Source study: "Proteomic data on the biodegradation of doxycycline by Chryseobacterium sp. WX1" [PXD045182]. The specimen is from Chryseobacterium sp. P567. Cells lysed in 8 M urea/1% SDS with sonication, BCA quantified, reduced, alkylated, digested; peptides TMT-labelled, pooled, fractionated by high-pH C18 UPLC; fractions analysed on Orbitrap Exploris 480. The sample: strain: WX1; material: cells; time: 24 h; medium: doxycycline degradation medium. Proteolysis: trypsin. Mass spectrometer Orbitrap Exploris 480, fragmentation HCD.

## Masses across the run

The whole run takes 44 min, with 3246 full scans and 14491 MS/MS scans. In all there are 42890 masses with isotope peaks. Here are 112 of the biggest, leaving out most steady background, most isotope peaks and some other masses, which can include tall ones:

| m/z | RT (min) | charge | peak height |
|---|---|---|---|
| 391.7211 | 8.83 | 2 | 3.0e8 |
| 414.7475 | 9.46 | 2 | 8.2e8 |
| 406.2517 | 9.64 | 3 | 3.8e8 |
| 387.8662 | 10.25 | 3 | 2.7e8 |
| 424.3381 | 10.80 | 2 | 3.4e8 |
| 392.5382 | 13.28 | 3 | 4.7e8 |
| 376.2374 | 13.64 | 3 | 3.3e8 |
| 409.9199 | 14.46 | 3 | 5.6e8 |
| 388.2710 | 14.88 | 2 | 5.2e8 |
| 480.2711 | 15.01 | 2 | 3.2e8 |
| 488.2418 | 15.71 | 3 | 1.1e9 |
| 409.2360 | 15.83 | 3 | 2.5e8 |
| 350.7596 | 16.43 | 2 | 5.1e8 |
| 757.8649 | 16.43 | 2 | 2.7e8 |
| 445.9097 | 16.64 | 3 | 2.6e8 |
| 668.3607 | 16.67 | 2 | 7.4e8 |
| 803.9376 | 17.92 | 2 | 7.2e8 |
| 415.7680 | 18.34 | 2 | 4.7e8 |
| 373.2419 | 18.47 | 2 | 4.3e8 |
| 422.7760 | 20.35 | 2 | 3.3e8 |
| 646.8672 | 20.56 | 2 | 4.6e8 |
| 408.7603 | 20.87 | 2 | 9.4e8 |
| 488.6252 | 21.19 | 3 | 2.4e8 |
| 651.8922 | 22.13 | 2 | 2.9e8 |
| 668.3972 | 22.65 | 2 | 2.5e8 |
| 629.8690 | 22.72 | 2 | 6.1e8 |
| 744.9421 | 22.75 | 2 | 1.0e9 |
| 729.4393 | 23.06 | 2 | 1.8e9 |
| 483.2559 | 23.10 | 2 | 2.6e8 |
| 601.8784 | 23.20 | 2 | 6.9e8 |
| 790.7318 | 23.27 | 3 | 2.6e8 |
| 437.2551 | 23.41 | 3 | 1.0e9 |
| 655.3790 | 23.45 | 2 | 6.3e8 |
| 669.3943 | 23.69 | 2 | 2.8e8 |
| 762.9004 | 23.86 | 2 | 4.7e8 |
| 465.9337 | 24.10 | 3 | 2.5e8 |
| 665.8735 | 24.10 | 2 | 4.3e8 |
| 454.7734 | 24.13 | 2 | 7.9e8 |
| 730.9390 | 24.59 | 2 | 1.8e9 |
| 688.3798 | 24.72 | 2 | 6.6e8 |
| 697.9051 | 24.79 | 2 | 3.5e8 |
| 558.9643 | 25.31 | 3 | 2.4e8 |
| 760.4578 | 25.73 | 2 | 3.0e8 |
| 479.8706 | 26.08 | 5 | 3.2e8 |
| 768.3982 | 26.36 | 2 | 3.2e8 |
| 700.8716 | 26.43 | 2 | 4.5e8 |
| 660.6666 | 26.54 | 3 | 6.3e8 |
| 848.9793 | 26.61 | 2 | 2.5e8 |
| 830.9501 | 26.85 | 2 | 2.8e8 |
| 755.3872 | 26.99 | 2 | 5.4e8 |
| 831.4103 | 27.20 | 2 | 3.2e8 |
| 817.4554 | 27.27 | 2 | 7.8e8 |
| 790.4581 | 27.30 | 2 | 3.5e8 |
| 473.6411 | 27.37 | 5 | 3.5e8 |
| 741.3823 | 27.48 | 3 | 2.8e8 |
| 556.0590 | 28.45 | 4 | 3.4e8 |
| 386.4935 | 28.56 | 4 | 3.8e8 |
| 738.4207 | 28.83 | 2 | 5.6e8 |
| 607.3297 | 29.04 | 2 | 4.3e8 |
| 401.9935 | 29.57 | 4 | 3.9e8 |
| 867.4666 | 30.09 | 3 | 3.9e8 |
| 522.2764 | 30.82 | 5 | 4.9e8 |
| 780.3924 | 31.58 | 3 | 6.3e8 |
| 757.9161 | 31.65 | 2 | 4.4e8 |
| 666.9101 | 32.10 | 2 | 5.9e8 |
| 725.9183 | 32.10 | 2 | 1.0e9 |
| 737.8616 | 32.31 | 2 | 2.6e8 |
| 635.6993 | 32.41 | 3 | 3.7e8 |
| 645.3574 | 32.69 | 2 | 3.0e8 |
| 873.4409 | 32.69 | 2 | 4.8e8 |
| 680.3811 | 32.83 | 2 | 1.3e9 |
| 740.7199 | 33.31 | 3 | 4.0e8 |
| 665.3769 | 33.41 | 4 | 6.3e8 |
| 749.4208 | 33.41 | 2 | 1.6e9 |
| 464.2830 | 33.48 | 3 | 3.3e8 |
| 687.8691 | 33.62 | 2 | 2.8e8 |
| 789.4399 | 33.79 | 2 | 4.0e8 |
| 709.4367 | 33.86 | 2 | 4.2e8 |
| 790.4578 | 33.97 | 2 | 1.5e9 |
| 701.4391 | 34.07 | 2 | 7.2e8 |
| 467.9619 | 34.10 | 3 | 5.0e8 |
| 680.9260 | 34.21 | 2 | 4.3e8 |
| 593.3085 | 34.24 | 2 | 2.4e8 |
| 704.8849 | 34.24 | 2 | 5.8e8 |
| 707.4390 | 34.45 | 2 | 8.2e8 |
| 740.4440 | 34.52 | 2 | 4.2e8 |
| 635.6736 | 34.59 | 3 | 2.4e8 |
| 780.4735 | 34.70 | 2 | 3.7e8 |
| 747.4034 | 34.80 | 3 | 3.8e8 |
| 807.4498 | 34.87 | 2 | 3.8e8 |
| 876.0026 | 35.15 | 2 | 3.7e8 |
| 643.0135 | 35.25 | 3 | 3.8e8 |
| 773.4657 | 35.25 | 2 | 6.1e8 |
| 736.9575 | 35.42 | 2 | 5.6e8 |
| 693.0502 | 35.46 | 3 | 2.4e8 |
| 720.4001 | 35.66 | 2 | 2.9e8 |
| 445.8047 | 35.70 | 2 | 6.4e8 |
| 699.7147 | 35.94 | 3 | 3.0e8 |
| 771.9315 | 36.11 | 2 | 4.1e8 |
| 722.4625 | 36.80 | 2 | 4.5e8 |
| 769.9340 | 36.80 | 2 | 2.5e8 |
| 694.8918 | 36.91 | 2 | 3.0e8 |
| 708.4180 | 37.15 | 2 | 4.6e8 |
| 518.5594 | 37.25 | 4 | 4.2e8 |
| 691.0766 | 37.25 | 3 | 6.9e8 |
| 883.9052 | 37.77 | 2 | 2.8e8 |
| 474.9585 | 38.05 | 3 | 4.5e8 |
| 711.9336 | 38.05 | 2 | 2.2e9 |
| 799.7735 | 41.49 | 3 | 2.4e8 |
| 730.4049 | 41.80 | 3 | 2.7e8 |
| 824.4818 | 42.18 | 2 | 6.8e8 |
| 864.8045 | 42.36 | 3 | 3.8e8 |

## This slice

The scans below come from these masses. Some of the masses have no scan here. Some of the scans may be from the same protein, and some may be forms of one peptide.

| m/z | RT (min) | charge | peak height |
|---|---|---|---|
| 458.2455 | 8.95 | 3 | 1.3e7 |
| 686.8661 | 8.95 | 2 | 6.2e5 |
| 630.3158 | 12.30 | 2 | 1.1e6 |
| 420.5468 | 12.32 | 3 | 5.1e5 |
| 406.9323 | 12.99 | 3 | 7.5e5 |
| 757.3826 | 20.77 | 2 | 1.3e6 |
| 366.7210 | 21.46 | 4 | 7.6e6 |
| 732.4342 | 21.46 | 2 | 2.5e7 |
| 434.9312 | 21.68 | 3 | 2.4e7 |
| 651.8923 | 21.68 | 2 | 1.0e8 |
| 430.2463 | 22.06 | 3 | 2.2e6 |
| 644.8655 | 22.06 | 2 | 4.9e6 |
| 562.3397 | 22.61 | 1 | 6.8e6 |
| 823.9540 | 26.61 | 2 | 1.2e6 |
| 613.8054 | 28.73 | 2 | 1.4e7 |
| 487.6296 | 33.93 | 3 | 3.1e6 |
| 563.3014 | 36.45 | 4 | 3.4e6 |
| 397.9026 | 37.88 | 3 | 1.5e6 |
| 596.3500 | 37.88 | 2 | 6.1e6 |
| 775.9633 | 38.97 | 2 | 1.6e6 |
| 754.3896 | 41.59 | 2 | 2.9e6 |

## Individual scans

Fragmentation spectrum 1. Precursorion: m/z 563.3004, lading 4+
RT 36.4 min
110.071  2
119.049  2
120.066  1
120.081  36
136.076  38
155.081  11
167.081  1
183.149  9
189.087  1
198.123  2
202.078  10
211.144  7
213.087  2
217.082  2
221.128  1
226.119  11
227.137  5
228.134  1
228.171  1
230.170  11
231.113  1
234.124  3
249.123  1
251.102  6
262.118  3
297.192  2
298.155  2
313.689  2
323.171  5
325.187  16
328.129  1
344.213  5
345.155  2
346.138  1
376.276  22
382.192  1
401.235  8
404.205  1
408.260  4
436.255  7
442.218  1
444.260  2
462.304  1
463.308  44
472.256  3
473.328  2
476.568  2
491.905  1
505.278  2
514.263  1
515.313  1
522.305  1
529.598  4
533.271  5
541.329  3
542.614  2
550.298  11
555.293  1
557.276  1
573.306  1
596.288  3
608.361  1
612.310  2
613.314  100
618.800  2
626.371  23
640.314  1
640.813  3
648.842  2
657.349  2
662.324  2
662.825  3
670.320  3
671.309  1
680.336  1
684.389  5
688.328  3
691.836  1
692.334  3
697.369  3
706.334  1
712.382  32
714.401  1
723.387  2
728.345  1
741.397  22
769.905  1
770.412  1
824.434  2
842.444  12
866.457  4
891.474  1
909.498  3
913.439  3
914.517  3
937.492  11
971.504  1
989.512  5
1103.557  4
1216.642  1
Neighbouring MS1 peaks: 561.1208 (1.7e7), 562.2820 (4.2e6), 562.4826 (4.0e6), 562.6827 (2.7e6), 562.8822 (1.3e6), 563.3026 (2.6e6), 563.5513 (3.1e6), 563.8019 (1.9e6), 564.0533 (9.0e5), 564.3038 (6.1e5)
Candidate: (tmt)-NGPDVPGAPLNFTDYSK(tmt)
Reliability: 99%
Matched peaks:
120.08 F immonium
136.08 Y immonium
155.08 GP internal
183.15 PL-CO internal
189.09 TD-CO internal
211.14 PL internal
213.09 PD internal
217.08 TD internal
221.13 FT-CO internal
226.12 PGA internal
228.13 LN internal
230.17 intact tag
231.11 FT-H2O internal
234.12 NF-CO internal
249.12 FT internal
251.10 YS internal
262.12 NF internal
313.69 y3++
323.17 PGAP internal
325.19 PLN internal
344.21 b1
376.28 y1
401.24 b2
436.26 PGAPL internal
463.31 y2
472.26 PLNF internal
550.30 PGAPLN internal
573.31 PLNFT internal
596.29 b4-NH3
608.36 y3-H2O
613.31 b4
626.37 y3
648.84 y9-NH3++
657.35 y9++
684.39 a5
688.33 PLNFTD internal
712.38 b5
723.39 y4-H2O
741.40 y4
769.91 y12++
770.41 y12++ 13C
824.43 y5-H2O
842.44 y5
866.46 b7
909.50 a8
937.49 b8
971.50 y6-H2O
989.51 y6
1103.56 y7
1216.64 y8

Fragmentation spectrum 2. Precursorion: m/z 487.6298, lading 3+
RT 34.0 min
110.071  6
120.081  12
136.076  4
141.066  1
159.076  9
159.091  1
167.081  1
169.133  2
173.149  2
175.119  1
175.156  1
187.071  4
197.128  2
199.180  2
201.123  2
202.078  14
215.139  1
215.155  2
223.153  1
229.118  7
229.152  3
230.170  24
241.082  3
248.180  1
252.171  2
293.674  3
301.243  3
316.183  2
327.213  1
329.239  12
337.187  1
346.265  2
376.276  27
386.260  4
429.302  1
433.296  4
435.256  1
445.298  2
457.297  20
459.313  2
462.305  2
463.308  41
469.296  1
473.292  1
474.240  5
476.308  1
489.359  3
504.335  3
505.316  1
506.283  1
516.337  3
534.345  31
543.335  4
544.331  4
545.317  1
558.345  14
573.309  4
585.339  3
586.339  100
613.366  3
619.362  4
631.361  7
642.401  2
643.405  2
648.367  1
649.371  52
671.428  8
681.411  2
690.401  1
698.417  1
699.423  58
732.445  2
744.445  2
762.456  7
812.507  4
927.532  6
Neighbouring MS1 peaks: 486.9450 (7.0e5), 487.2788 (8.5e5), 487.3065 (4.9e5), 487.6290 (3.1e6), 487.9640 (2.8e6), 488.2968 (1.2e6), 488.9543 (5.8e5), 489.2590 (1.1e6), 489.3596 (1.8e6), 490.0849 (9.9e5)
Candidate: (tmt)-VQELIN(deam)ASK(tmt)
Reliability: 99%
Matched peaks:
141.07 AS-H2O internal
159.08 AS internal
187.07 N(deam)A internal
201.12 IN(deam)-CO internal
223.15 y2-H2O++
229.12 IN(deam) internal
230.17 intact tag
301.24 a1
316.18 y4-H2O++
329.24 b1
376.28 y1
429.30 a2
445.30 y2-H2O
457.30 b2
463.31 y2
516.34 y3-H2O
534.35 y3
558.35 a3
586.34 b3
631.36 y4-H2O
649.37 y4
671.43 a4
681.41 b4-H2O
699.42 b4
744.45 y5-H2O
762.46 y5
812.51 b5
927.53 b6

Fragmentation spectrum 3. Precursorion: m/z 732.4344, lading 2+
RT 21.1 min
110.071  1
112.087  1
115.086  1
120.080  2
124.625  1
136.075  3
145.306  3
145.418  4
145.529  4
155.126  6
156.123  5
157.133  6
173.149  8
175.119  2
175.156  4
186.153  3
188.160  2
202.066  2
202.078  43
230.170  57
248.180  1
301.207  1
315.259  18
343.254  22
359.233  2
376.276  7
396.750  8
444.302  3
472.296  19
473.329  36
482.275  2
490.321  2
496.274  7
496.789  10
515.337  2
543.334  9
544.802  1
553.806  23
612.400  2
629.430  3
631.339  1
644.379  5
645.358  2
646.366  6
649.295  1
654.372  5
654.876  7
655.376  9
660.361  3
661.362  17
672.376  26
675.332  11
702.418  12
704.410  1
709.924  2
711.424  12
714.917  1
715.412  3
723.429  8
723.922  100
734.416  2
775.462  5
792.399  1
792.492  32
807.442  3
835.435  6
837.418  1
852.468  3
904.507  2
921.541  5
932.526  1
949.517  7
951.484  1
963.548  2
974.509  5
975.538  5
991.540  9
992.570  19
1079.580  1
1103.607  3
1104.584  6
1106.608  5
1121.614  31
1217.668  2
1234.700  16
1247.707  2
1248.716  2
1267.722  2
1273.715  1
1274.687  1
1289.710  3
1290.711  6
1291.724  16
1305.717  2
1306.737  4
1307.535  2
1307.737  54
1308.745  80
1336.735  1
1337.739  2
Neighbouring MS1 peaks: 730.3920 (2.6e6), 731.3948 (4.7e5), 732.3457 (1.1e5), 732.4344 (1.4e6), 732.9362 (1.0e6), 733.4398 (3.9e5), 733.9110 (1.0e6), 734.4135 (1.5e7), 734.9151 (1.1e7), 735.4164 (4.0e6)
Candidate: (tmt)-IEAEYRPK(tmt)
Reliability: 99%
Matched peaks:
112.09 R-NH3 immonium
136.08 Y immonium
230.17 intact tag
315.26 a1
343.25 b1
376.28 y1
396.75 y4++
444.30 a2
472.30 b2
473.33 y2
496.27 b6++
496.79 y6++
515.34 a3
543.33 b3
544.80 b7++
612.40 y3-NH3
629.43 y3
644.38 a4
654.37 b4-H2O
672.38 b4
723.43 precursor-H2O++
723.92 precursor-NH3++
775.46 y4-NH3
792.49 y4
807.44 a5
835.44 b5
904.51 y5-NH3
921.54 y5
963.55 a6
974.51 b6-NH3
975.54 y6-NH3
991.54 b6
992.57 y6
1103.61 y7-H2O
1104.58 y7-NH3
1121.61 y7

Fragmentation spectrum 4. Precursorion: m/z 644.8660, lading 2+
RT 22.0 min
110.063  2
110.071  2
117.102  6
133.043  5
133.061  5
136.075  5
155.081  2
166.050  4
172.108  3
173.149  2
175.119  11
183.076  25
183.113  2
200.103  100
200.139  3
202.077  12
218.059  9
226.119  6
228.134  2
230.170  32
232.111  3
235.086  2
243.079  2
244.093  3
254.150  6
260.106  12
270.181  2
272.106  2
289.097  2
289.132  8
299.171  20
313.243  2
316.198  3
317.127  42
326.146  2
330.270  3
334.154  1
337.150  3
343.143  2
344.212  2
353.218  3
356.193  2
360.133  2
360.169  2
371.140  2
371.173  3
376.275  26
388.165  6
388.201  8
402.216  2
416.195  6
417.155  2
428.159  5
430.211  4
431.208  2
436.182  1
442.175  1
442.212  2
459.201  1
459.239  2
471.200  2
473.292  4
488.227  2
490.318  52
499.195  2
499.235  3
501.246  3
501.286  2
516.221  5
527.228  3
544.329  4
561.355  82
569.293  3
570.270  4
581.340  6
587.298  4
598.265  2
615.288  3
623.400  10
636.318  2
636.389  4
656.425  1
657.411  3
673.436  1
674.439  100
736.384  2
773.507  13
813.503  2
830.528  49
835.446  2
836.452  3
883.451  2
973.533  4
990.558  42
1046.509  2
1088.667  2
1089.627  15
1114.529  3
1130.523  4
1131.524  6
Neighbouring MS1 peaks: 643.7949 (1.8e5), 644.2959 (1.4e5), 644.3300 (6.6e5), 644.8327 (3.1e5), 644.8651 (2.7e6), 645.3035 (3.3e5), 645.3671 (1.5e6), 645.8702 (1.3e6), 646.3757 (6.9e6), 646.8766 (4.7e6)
Candidate: AQVC(cam)GVLANK(tmt)
Reliability: 99%
Matched peaks:
133.04 C(cam) immonium
172.11 a2
183.08 b2-NH3
200.10 b2
200.14 QV-CO internal
218.06 C(cam)G internal
228.13 QV internal
230.17 intact tag
232.11 VC(cam)-CO internal
260.11 VC(cam) internal
270.18 GVL internal
299.17 b3
317.13 VC(cam)G internal
376.28 y1
388.17 QVC(cam) internal
416.20 VC(cam)GV internal
430.21 C(cam)GVL internal
431.21 a4
442.18 b4-NH3
459.20 b4
473.29 y2-NH3
488.23 a5
490.32 y2
499.20 b5-NH3
516.22 b5
544.33 y3-NH3
561.36 y3
587.30 a6
598.27 b6-NH3
615.29 b6
656.43 y4-H2O
657.41 y4-NH3
674.44 y4
773.51 y5
813.50 y6-NH3
830.53 y6
973.53 y7-NH3
990.56 y7
1089.63 y8

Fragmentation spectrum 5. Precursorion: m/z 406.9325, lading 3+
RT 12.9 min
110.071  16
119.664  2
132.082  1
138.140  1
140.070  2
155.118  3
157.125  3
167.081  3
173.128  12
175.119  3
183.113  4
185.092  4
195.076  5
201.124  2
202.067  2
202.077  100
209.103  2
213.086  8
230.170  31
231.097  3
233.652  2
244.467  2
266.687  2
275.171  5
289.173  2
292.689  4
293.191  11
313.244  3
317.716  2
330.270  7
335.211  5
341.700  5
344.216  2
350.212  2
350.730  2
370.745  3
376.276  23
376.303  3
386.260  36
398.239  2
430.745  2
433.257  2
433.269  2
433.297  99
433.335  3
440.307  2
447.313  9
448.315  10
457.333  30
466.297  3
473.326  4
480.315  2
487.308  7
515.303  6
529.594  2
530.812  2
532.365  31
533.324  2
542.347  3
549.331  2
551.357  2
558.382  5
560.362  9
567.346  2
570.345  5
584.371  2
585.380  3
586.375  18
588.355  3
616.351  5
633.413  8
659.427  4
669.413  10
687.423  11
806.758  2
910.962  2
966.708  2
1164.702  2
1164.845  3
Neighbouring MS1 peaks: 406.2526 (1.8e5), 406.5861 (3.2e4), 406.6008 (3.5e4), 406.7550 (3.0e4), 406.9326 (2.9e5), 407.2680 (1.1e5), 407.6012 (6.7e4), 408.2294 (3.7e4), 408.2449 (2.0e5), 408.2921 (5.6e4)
Candidate: VK(tmt)ETVGK(tmt)
Reliability: 99%
Matched peaks:
230.17 intact tag
266.69 y3++
335.21 b4-H2O++
344.22 b4++
376.28 y1
433.30 y2
440.31 b2-NH3
457.33 b2
532.37 y3
551.36 y6-H2O++
558.38 a3
560.36 y6++
570.35 K(tmt)ET-H2O internal
586.38 b3
588.36 K(tmt)ET internal
633.41 y4
659.43 a4
669.41 b4-H2O
687.42 b4

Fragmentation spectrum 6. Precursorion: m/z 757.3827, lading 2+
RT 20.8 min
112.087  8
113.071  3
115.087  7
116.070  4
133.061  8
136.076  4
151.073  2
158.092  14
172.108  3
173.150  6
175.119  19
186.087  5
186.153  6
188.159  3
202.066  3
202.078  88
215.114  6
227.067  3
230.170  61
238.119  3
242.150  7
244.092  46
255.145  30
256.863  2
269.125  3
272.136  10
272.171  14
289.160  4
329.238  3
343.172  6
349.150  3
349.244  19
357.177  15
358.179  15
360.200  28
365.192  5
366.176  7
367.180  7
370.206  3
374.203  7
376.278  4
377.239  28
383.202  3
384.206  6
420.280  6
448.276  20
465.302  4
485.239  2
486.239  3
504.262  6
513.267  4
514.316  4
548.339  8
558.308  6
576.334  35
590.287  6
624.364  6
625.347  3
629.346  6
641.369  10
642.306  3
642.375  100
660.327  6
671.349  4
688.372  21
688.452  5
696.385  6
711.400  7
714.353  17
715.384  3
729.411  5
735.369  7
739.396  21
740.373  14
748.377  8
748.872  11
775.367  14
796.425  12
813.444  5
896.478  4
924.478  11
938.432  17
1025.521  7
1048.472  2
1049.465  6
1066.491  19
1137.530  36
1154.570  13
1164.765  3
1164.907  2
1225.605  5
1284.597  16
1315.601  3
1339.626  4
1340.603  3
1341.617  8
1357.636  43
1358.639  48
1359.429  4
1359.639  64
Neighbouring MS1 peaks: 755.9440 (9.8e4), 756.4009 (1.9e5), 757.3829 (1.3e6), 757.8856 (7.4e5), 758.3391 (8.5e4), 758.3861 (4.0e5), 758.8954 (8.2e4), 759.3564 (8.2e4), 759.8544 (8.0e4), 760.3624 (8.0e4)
Candidate: (tmt)-FAQYGQTEAGGR
Reliability: 99%
Matched peaks:
112.09 R-NH3 immonium
136.08 Y immonium
158.09 y1-NH3
175.12 y1
186.09 AGG internal
215.11 y2-NH3
230.17 intact tag
272.14 y3-NH3
289.16 y3
343.17 y4-NH3
349.15 QYG internal
349.24 a1
360.20 y4
377.24 b1
420.28 a2
448.28 b2
548.34 a3
576.33 b3
590.29 y6
711.40 a4
739.40 b4
748.38 precursor-H2O++
748.87 precursor-NH3++
775.37 y8
796.43 b5
896.48 a6
924.48 b6
938.43 y9
1025.52 b7
1048.47 y10-H2O
1049.47 y10-NH3
1066.49 y10
1137.53 y11
1154.57 b8
1225.61 b9

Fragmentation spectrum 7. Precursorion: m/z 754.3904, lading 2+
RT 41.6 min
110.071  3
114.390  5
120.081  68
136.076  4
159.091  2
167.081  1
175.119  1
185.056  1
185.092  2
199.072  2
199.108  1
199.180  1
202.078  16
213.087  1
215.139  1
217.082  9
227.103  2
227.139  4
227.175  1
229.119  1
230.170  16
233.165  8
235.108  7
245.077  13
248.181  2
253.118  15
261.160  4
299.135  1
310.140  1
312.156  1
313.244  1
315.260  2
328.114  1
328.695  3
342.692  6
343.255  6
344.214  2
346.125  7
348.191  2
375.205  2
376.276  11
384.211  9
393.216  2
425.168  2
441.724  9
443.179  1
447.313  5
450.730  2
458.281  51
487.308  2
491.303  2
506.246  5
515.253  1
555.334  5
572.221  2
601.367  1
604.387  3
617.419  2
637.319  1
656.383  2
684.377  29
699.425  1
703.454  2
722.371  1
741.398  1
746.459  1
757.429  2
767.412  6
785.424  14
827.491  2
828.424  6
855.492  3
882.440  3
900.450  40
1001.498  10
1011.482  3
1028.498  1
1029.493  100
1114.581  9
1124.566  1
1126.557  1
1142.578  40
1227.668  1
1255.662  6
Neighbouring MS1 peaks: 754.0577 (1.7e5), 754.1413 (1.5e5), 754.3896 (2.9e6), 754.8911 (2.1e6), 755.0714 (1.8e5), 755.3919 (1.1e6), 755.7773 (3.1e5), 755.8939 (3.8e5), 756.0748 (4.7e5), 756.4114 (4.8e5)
Candidate: (tmt)-IDPETDELLFS
Reliability: 99%
Matched peaks:
120.08 F immonium
185.09 DP-CO internal
199.07 TD-H2O internal
199.11 PE-CO internal
199.18 LL-CO internal
213.09 DP internal
217.08 TD internal
227.10 PE internal
227.18 LL internal
230.17 intact tag
233.17 LF-CO internal
235.11 y2-H2O
245.08 DE internal
253.12 y2
261.16 LF internal
315.26 a1
328.11 ETD-H2O internal
343.26 b1
346.13 ETD internal
348.19 y3-H2O
443.18 DPET internal
458.28 b2
555.33 b3
572.22 PETDE internal
656.38 a4
684.38 b4
757.43 a5
767.41 b5-H2O
785.42 b5
882.44 b6-H2O
900.45 b6
1001.50 a7
1011.48 b7-H2O
1029.49 b7
1114.58 a8
1124.57 b8-H2O
1142.58 b8
1227.67 a9
1255.66 b9

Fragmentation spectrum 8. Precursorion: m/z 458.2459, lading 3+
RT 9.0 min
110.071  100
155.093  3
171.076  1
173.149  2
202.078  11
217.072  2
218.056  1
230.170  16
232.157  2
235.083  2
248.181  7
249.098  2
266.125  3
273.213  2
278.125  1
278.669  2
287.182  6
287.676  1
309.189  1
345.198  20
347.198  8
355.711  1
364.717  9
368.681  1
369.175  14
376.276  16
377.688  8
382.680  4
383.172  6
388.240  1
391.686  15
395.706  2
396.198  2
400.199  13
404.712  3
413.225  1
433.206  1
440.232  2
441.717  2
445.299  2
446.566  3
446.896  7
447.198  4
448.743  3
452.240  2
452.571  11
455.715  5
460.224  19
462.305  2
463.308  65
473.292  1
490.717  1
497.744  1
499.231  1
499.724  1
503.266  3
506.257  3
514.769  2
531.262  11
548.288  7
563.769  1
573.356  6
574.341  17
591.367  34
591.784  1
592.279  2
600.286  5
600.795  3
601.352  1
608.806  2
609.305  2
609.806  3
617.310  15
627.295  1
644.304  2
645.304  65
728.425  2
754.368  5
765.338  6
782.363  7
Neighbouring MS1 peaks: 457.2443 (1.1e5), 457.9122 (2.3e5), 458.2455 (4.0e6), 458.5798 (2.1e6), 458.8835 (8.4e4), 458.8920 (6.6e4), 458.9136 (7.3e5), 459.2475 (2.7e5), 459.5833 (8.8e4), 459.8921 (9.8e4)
Candidate: (tmt)-N(deam)DANHQSK(tmt)
Reliability: 99%
Matched peaks:
110.07 H immonium
230.17 intact tag
232.16 y2++
266.13 HQ internal
287.18 y3-H2O++
287.68 y3-NH3++
345.20 b1
355.71 y4-H2O++
364.72 y4++
376.28 y1
382.68 b5-H2O++
383.17 b5-NH3++
391.69 b5++
413.23 y5-NH3++
445.30 y2-H2O
447.20 b6-NH3++
448.74 y6-NH3++
452.24 precursor-H2O+++
452.57 precursor-NH3+++
455.72 b6++
460.22 b2
463.31 y2
490.72 b7-NH3++
499.23 b7++
503.27 a3
506.26 y7-NH3++
514.77 y7++
531.26 b3
573.36 y3-H2O
574.34 y3-NH3
591.37 y3
617.31 a4
627.30 b4-H2O
645.30 b4
728.43 y4
754.37 a5
765.34 b5-NH3
782.36 b5

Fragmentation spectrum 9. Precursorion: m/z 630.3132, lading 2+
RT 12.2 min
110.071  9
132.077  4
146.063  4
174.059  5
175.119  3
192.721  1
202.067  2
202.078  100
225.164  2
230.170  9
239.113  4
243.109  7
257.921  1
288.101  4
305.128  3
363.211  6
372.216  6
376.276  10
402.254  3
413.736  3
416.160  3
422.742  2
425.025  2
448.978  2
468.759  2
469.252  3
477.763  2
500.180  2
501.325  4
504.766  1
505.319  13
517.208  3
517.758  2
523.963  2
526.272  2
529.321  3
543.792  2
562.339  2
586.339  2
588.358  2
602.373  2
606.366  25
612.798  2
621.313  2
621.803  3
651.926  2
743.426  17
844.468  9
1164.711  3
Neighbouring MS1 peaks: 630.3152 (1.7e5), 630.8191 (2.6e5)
Candidate: (ac)-MNQTHTEK(tmt)
Reliability: 99%
Matched peaks:
110.07 H immonium
146.06 a1
174.06 b1
230.17 intact tag
239.11 TH internal
243.11 NQ internal
288.10 b2
363.21 y4-H2O++
372.22 y4++
376.28 y1
413.74 y5-H2O++
416.16 b3
422.74 y5++
477.76 y6-H2O++
500.18 b4-NH3
505.32 y2
517.21 b4
543.79 y7++
588.36 y3-H2O
606.37 y3
621.31 precursor-H2O++
621.80 precursor-NH3++
743.43 y4
844.47 y5

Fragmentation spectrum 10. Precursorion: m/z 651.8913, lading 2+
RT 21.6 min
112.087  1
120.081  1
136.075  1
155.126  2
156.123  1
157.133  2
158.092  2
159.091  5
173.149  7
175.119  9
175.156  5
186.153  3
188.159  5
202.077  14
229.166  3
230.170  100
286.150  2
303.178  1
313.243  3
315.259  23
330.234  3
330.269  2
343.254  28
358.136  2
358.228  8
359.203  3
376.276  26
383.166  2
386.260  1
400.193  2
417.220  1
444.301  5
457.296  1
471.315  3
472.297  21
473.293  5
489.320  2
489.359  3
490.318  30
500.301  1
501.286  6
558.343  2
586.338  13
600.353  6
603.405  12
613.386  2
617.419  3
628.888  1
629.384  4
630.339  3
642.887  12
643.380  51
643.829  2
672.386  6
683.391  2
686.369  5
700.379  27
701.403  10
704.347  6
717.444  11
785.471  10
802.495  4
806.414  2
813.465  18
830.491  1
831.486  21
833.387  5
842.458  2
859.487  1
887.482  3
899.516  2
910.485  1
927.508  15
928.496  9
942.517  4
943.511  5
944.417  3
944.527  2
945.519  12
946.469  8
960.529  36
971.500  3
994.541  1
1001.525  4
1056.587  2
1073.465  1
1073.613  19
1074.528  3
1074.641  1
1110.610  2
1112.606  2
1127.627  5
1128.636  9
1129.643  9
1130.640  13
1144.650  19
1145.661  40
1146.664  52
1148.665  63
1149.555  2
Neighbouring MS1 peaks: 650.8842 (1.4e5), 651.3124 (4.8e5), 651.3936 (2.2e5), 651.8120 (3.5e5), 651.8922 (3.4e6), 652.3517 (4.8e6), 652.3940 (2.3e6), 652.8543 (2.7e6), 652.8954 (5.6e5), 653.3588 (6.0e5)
Candidate: (tmt)-IENNINK(tmt)
Reliability: 98%
Matched peaks:
230.17 intact tag
315.26 a1
343.25 b1
358.14 ENN internal
376.28 y1
444.30 a2
472.30 b2
473.29 y2-NH3
490.32 y2
558.34 a3
586.34 b3
603.41 y3
642.89 precursor-H2O++
643.38 precursor-NH3++
672.39 a4
700.38 b4
717.44 y4
785.47 a5
813.47 b5
831.49 y5
899.52 a6
910.49 b6-NH3
927.51 b6
942.52 y6-H2O
943.51 y6-NH3
960.53 y6

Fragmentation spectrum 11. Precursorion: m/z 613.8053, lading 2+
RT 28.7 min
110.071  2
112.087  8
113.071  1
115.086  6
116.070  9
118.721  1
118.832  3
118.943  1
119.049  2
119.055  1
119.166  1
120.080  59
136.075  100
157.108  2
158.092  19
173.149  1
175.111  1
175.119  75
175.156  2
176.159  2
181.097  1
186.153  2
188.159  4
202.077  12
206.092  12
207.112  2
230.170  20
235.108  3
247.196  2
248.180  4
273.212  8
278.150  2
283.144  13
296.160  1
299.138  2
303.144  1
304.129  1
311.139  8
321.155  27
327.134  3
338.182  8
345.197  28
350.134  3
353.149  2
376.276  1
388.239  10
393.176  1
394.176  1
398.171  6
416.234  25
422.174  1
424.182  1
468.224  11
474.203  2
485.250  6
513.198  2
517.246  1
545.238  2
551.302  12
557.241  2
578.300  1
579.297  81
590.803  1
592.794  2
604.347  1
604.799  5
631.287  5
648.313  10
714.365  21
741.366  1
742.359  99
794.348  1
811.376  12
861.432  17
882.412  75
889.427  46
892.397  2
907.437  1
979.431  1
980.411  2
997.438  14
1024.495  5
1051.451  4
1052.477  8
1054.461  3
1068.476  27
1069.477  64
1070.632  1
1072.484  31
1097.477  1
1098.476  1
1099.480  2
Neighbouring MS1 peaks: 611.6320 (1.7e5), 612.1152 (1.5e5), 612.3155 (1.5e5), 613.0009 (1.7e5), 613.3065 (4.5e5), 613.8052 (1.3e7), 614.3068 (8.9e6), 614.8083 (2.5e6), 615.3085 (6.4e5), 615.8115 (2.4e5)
Candidate: (tmt)-DAYYFYR
Reliability: 99%
Matched peaks:
112.09 R-NH3 immonium
120.08 F immonium
136.08 Y immonium
157.11 y1-H2O
158.09 y1-NH3
175.12 y1
207.11 AY-CO internal
230.17 intact tag
235.11 AY internal
283.14 YF-CO internal
299.14 YY-CO internal
311.14 YF internal
321.16 y2-NH3
327.13 YY internal
338.18 y2
345.20 b1
388.24 a2
398.17 AYY internal
416.23 b2
468.22 y3-NH3
474.20 YYF internal
485.25 y3
545.24 AYYF internal
551.30 a3
579.30 b3
604.80 precursor-H2O++
631.29 y4-NH3
648.31 y4
714.37 a4
742.36 b4
794.35 y5-NH3
811.38 y5
861.43 a5
882.41 y6
889.43 b5

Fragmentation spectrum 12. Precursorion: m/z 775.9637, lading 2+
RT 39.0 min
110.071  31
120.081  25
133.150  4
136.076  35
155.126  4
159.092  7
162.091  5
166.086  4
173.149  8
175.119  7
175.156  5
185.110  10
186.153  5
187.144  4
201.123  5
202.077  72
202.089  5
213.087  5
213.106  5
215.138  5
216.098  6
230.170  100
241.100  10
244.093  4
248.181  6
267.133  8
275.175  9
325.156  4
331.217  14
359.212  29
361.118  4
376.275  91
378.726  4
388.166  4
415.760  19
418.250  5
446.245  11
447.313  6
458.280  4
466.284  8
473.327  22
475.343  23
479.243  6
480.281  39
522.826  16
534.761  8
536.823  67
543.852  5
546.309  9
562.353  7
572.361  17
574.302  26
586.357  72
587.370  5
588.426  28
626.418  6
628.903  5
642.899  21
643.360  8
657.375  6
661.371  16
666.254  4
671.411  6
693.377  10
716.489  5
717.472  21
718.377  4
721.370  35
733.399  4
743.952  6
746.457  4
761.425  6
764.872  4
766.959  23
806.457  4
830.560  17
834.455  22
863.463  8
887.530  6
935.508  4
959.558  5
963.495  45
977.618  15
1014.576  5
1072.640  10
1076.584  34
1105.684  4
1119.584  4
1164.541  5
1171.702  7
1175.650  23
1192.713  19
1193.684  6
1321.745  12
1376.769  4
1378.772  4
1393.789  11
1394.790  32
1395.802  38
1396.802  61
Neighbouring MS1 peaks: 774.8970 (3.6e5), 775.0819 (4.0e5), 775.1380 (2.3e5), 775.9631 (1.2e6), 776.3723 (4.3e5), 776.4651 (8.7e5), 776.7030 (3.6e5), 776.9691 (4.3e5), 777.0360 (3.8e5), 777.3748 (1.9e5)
Candidate: (tmt)-ESQFLELVK(tmt)
Reliability: 99%
Matched peaks:
120.08 F immonium
230.17 intact tag
331.22 a1
359.21 b1
376.28 y1
418.25 a2
446.25 b2
475.34 y2
546.31 a3
574.30 b3
588.43 y3
693.38 a4
717.47 y4
721.37 b4
766.96 precursor-H2O++
806.46 a5
830.56 y5
834.46 b5
935.51 a6
963.50 b6
977.62 y6
1076.58 b7
1105.68 y7
1175.65 b8
1192.71 y8

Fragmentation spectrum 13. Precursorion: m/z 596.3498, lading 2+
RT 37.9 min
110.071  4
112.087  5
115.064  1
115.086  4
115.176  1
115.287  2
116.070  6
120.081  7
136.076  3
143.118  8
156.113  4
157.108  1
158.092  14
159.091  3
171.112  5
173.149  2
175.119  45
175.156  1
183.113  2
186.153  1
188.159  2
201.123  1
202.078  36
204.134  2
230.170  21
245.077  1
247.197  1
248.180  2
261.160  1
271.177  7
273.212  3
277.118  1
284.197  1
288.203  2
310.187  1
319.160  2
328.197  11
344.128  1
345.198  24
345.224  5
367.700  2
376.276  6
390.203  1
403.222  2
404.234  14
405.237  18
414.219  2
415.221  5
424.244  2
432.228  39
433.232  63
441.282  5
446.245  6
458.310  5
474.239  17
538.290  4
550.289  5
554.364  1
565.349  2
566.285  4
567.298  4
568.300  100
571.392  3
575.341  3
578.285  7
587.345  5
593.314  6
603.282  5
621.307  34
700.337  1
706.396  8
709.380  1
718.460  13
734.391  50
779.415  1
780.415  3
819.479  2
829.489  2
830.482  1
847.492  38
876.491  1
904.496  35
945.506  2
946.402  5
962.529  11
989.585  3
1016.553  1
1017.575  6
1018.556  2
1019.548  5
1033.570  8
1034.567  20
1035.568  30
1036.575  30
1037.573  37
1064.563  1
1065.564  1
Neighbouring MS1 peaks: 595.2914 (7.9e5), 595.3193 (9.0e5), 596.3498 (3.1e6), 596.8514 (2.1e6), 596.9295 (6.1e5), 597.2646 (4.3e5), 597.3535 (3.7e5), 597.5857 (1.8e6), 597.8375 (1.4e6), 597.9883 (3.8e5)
Candidate: (tmt)-DEFLLGLR
Reliability: 99%
Matched peaks:
112.09 R-NH3 immonium
120.08 F immonium
157.11 y1-H2O
158.09 y1-NH3
175.12 y1
230.17 intact tag
271.18 y2-NH3
284.20 LLG internal
288.20 y2
328.20 y3-NH3
345.20 b1
345.22 y3
390.20 EFL internal
441.28 y4-NH3
446.25 a2
458.31 y4
474.24 b2
554.36 y5-NH3
571.39 y5
587.35 precursor-H2O++
593.31 a3
621.31 b3
706.40 a4
718.46 y6
734.39 b4
829.49 y7-H2O
830.48 y7-NH3
904.50 b6
989.59 a7
1017.58 b7

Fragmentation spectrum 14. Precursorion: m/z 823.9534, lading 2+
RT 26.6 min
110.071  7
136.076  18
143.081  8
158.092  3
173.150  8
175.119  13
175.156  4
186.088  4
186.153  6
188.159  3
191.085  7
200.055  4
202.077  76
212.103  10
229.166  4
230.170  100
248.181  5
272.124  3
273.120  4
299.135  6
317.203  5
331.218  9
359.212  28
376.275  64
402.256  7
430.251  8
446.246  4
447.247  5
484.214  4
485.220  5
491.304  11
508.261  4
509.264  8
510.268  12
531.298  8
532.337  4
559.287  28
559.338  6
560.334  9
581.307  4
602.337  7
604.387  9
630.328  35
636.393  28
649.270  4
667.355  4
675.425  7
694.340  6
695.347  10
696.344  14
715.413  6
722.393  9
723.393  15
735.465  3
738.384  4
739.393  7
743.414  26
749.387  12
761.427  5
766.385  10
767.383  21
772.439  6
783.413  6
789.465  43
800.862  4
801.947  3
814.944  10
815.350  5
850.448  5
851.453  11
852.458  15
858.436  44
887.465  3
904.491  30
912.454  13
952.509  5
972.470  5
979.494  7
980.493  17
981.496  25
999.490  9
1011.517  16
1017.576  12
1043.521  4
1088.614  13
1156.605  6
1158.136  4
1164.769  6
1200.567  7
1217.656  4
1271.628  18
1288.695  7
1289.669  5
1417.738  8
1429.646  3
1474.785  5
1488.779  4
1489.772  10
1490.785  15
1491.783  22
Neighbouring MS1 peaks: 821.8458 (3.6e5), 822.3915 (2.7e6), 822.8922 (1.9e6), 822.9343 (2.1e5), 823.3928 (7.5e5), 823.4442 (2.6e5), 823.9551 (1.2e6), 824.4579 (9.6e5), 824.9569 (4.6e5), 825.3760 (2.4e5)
Candidate: (tmt)-EAEALN(deam)NALDK(tmt)
Reliability: 99%
Matched peaks:
230.17 intact tag
272.12 AEA internal
331.22 a1
359.21 b1
376.28 y1
402.26 a2
430.25 b2
491.30 y2
531.30 a3
559.29 b3
602.34 a4
604.39 y3
630.33 b4
675.43 y4
715.41 a5
743.41 b5
772.44 y5-NH3
789.47 y5
814.94 precursor-H2O++
858.44 b6
887.47 y6-NH3
904.49 y6
1017.58 y7
1043.52 b8
1088.61 y8
1156.61 b9
1217.66 y9
1271.63 b10
1288.70 y10

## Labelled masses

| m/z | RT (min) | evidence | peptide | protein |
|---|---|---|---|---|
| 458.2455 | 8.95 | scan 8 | (tmt)-N(deam)DANHQSK(tmt) | Pyridoxamine 5'-phosphate oxidase (A0A411DJ08) |
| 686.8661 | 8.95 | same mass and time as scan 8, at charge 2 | (tmt)-N(deam)DANHQSK(tmt) | Pyridoxamine 5'-phosphate oxidase (A0A411DJ08) |
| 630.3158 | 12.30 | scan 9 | (ac)-MNQTHTEK(tmt) | Pyridoxamine 5'-phosphate oxidase (A0A411DJ08) |
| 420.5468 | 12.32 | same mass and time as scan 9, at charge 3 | (ac)-MNQTHTEK(tmt) | Pyridoxamine 5'-phosphate oxidase (A0A411DJ08) |
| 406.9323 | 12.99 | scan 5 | VK(tmt)ETVGK(tmt) | L-lysine-epsilon aminotransferase (A0A411DTT3) |
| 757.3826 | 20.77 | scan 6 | (tmt)-FAQYGQTEAGGR | Long-chain fatty acid--CoA ligase (A0A411DMK1) |
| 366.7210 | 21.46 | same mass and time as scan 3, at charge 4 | (tmt)-IEAEYRPK(tmt) | Long-chain fatty acid--CoA ligase (A0A411DMK1) |
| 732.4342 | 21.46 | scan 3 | (tmt)-IEAEYRPK(tmt) | Long-chain fatty acid--CoA ligase (A0A411DMK1) |
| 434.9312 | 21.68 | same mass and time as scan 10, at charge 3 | (tmt)-IENNINK(tmt) | a variant or close relative of L-lysine-epsilon aminotransferase (A0A411DTT3) |
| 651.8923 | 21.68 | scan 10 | (tmt)-IENNINK(tmt) | a variant or close relative of L-lysine-epsilon aminotransferase (A0A411DTT3) |
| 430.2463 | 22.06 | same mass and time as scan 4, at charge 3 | AQVC(cam)GVLANK(tmt) | L-lysine-epsilon aminotransferase (A0A411DTT3) |
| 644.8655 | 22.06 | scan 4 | AQVC(cam)GVLANK(tmt) | L-lysine-epsilon aminotransferase (A0A411DTT3) |
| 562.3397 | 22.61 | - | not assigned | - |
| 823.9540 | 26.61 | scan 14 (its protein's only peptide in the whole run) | (tmt)-EAEALN(deam)NALDK(tmt) | DUF937 domain-containing protein (A0A411DI01) (rests on one peptide) |
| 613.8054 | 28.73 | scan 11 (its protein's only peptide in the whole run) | (tmt)-DAYYFYR | Glycosyltransferase family 2 protein (A0A411DTZ5) (rests on one peptide) |
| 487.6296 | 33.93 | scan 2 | (tmt)-VQELIN(deam)ASK(tmt) | Pyridoxamine 5'-phosphate oxidase (A0A411DJ08) |
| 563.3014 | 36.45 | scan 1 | (tmt)-NGPDVPGAPLNFTDYSK(tmt) | DUF4595 domain-containing protein (A0A411DR71) |
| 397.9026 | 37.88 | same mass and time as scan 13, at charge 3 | (tmt)-DEFLLGLR | L-lysine-epsilon aminotransferase (A0A411DTT3) |
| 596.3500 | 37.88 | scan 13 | (tmt)-DEFLLGLR | L-lysine-epsilon aminotransferase (A0A411DTT3) |
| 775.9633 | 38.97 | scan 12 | (tmt)-ESQFLELVK(tmt) | ATP-binding cassette domain-containing protein (A0A411DLB9) |
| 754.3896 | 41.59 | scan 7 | (tmt)-IDPETDELLFS | Long-chain fatty acid--CoA ligase (A0A411DMK1) |

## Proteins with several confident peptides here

- Scans 2, 8 and 9: 3 peptides of Pyridoxamine 5'-phosphate oxidase (EU348_03595, A0A411DJ08, Chryseobacterium indologenes). These scans cover residues 1-8, 17-25 and 165-172 of its 172 residues.
- Scans 3, 6 and 7: 3 peptides of Long-chain fatty acid--CoA ligase (EU348_10520, A0A411DMK1, Chryseobacterium indologenes). These scans cover residues 82-89, 273-284 and 311-321 of its 462 residues.
- Scans 4, 5, 10 and 13: 4 peptides of L-lysine-epsilon aminotransferase (EU348_22120, A0A411DTT3, Chryseobacterium indologenes) or of its close relatives.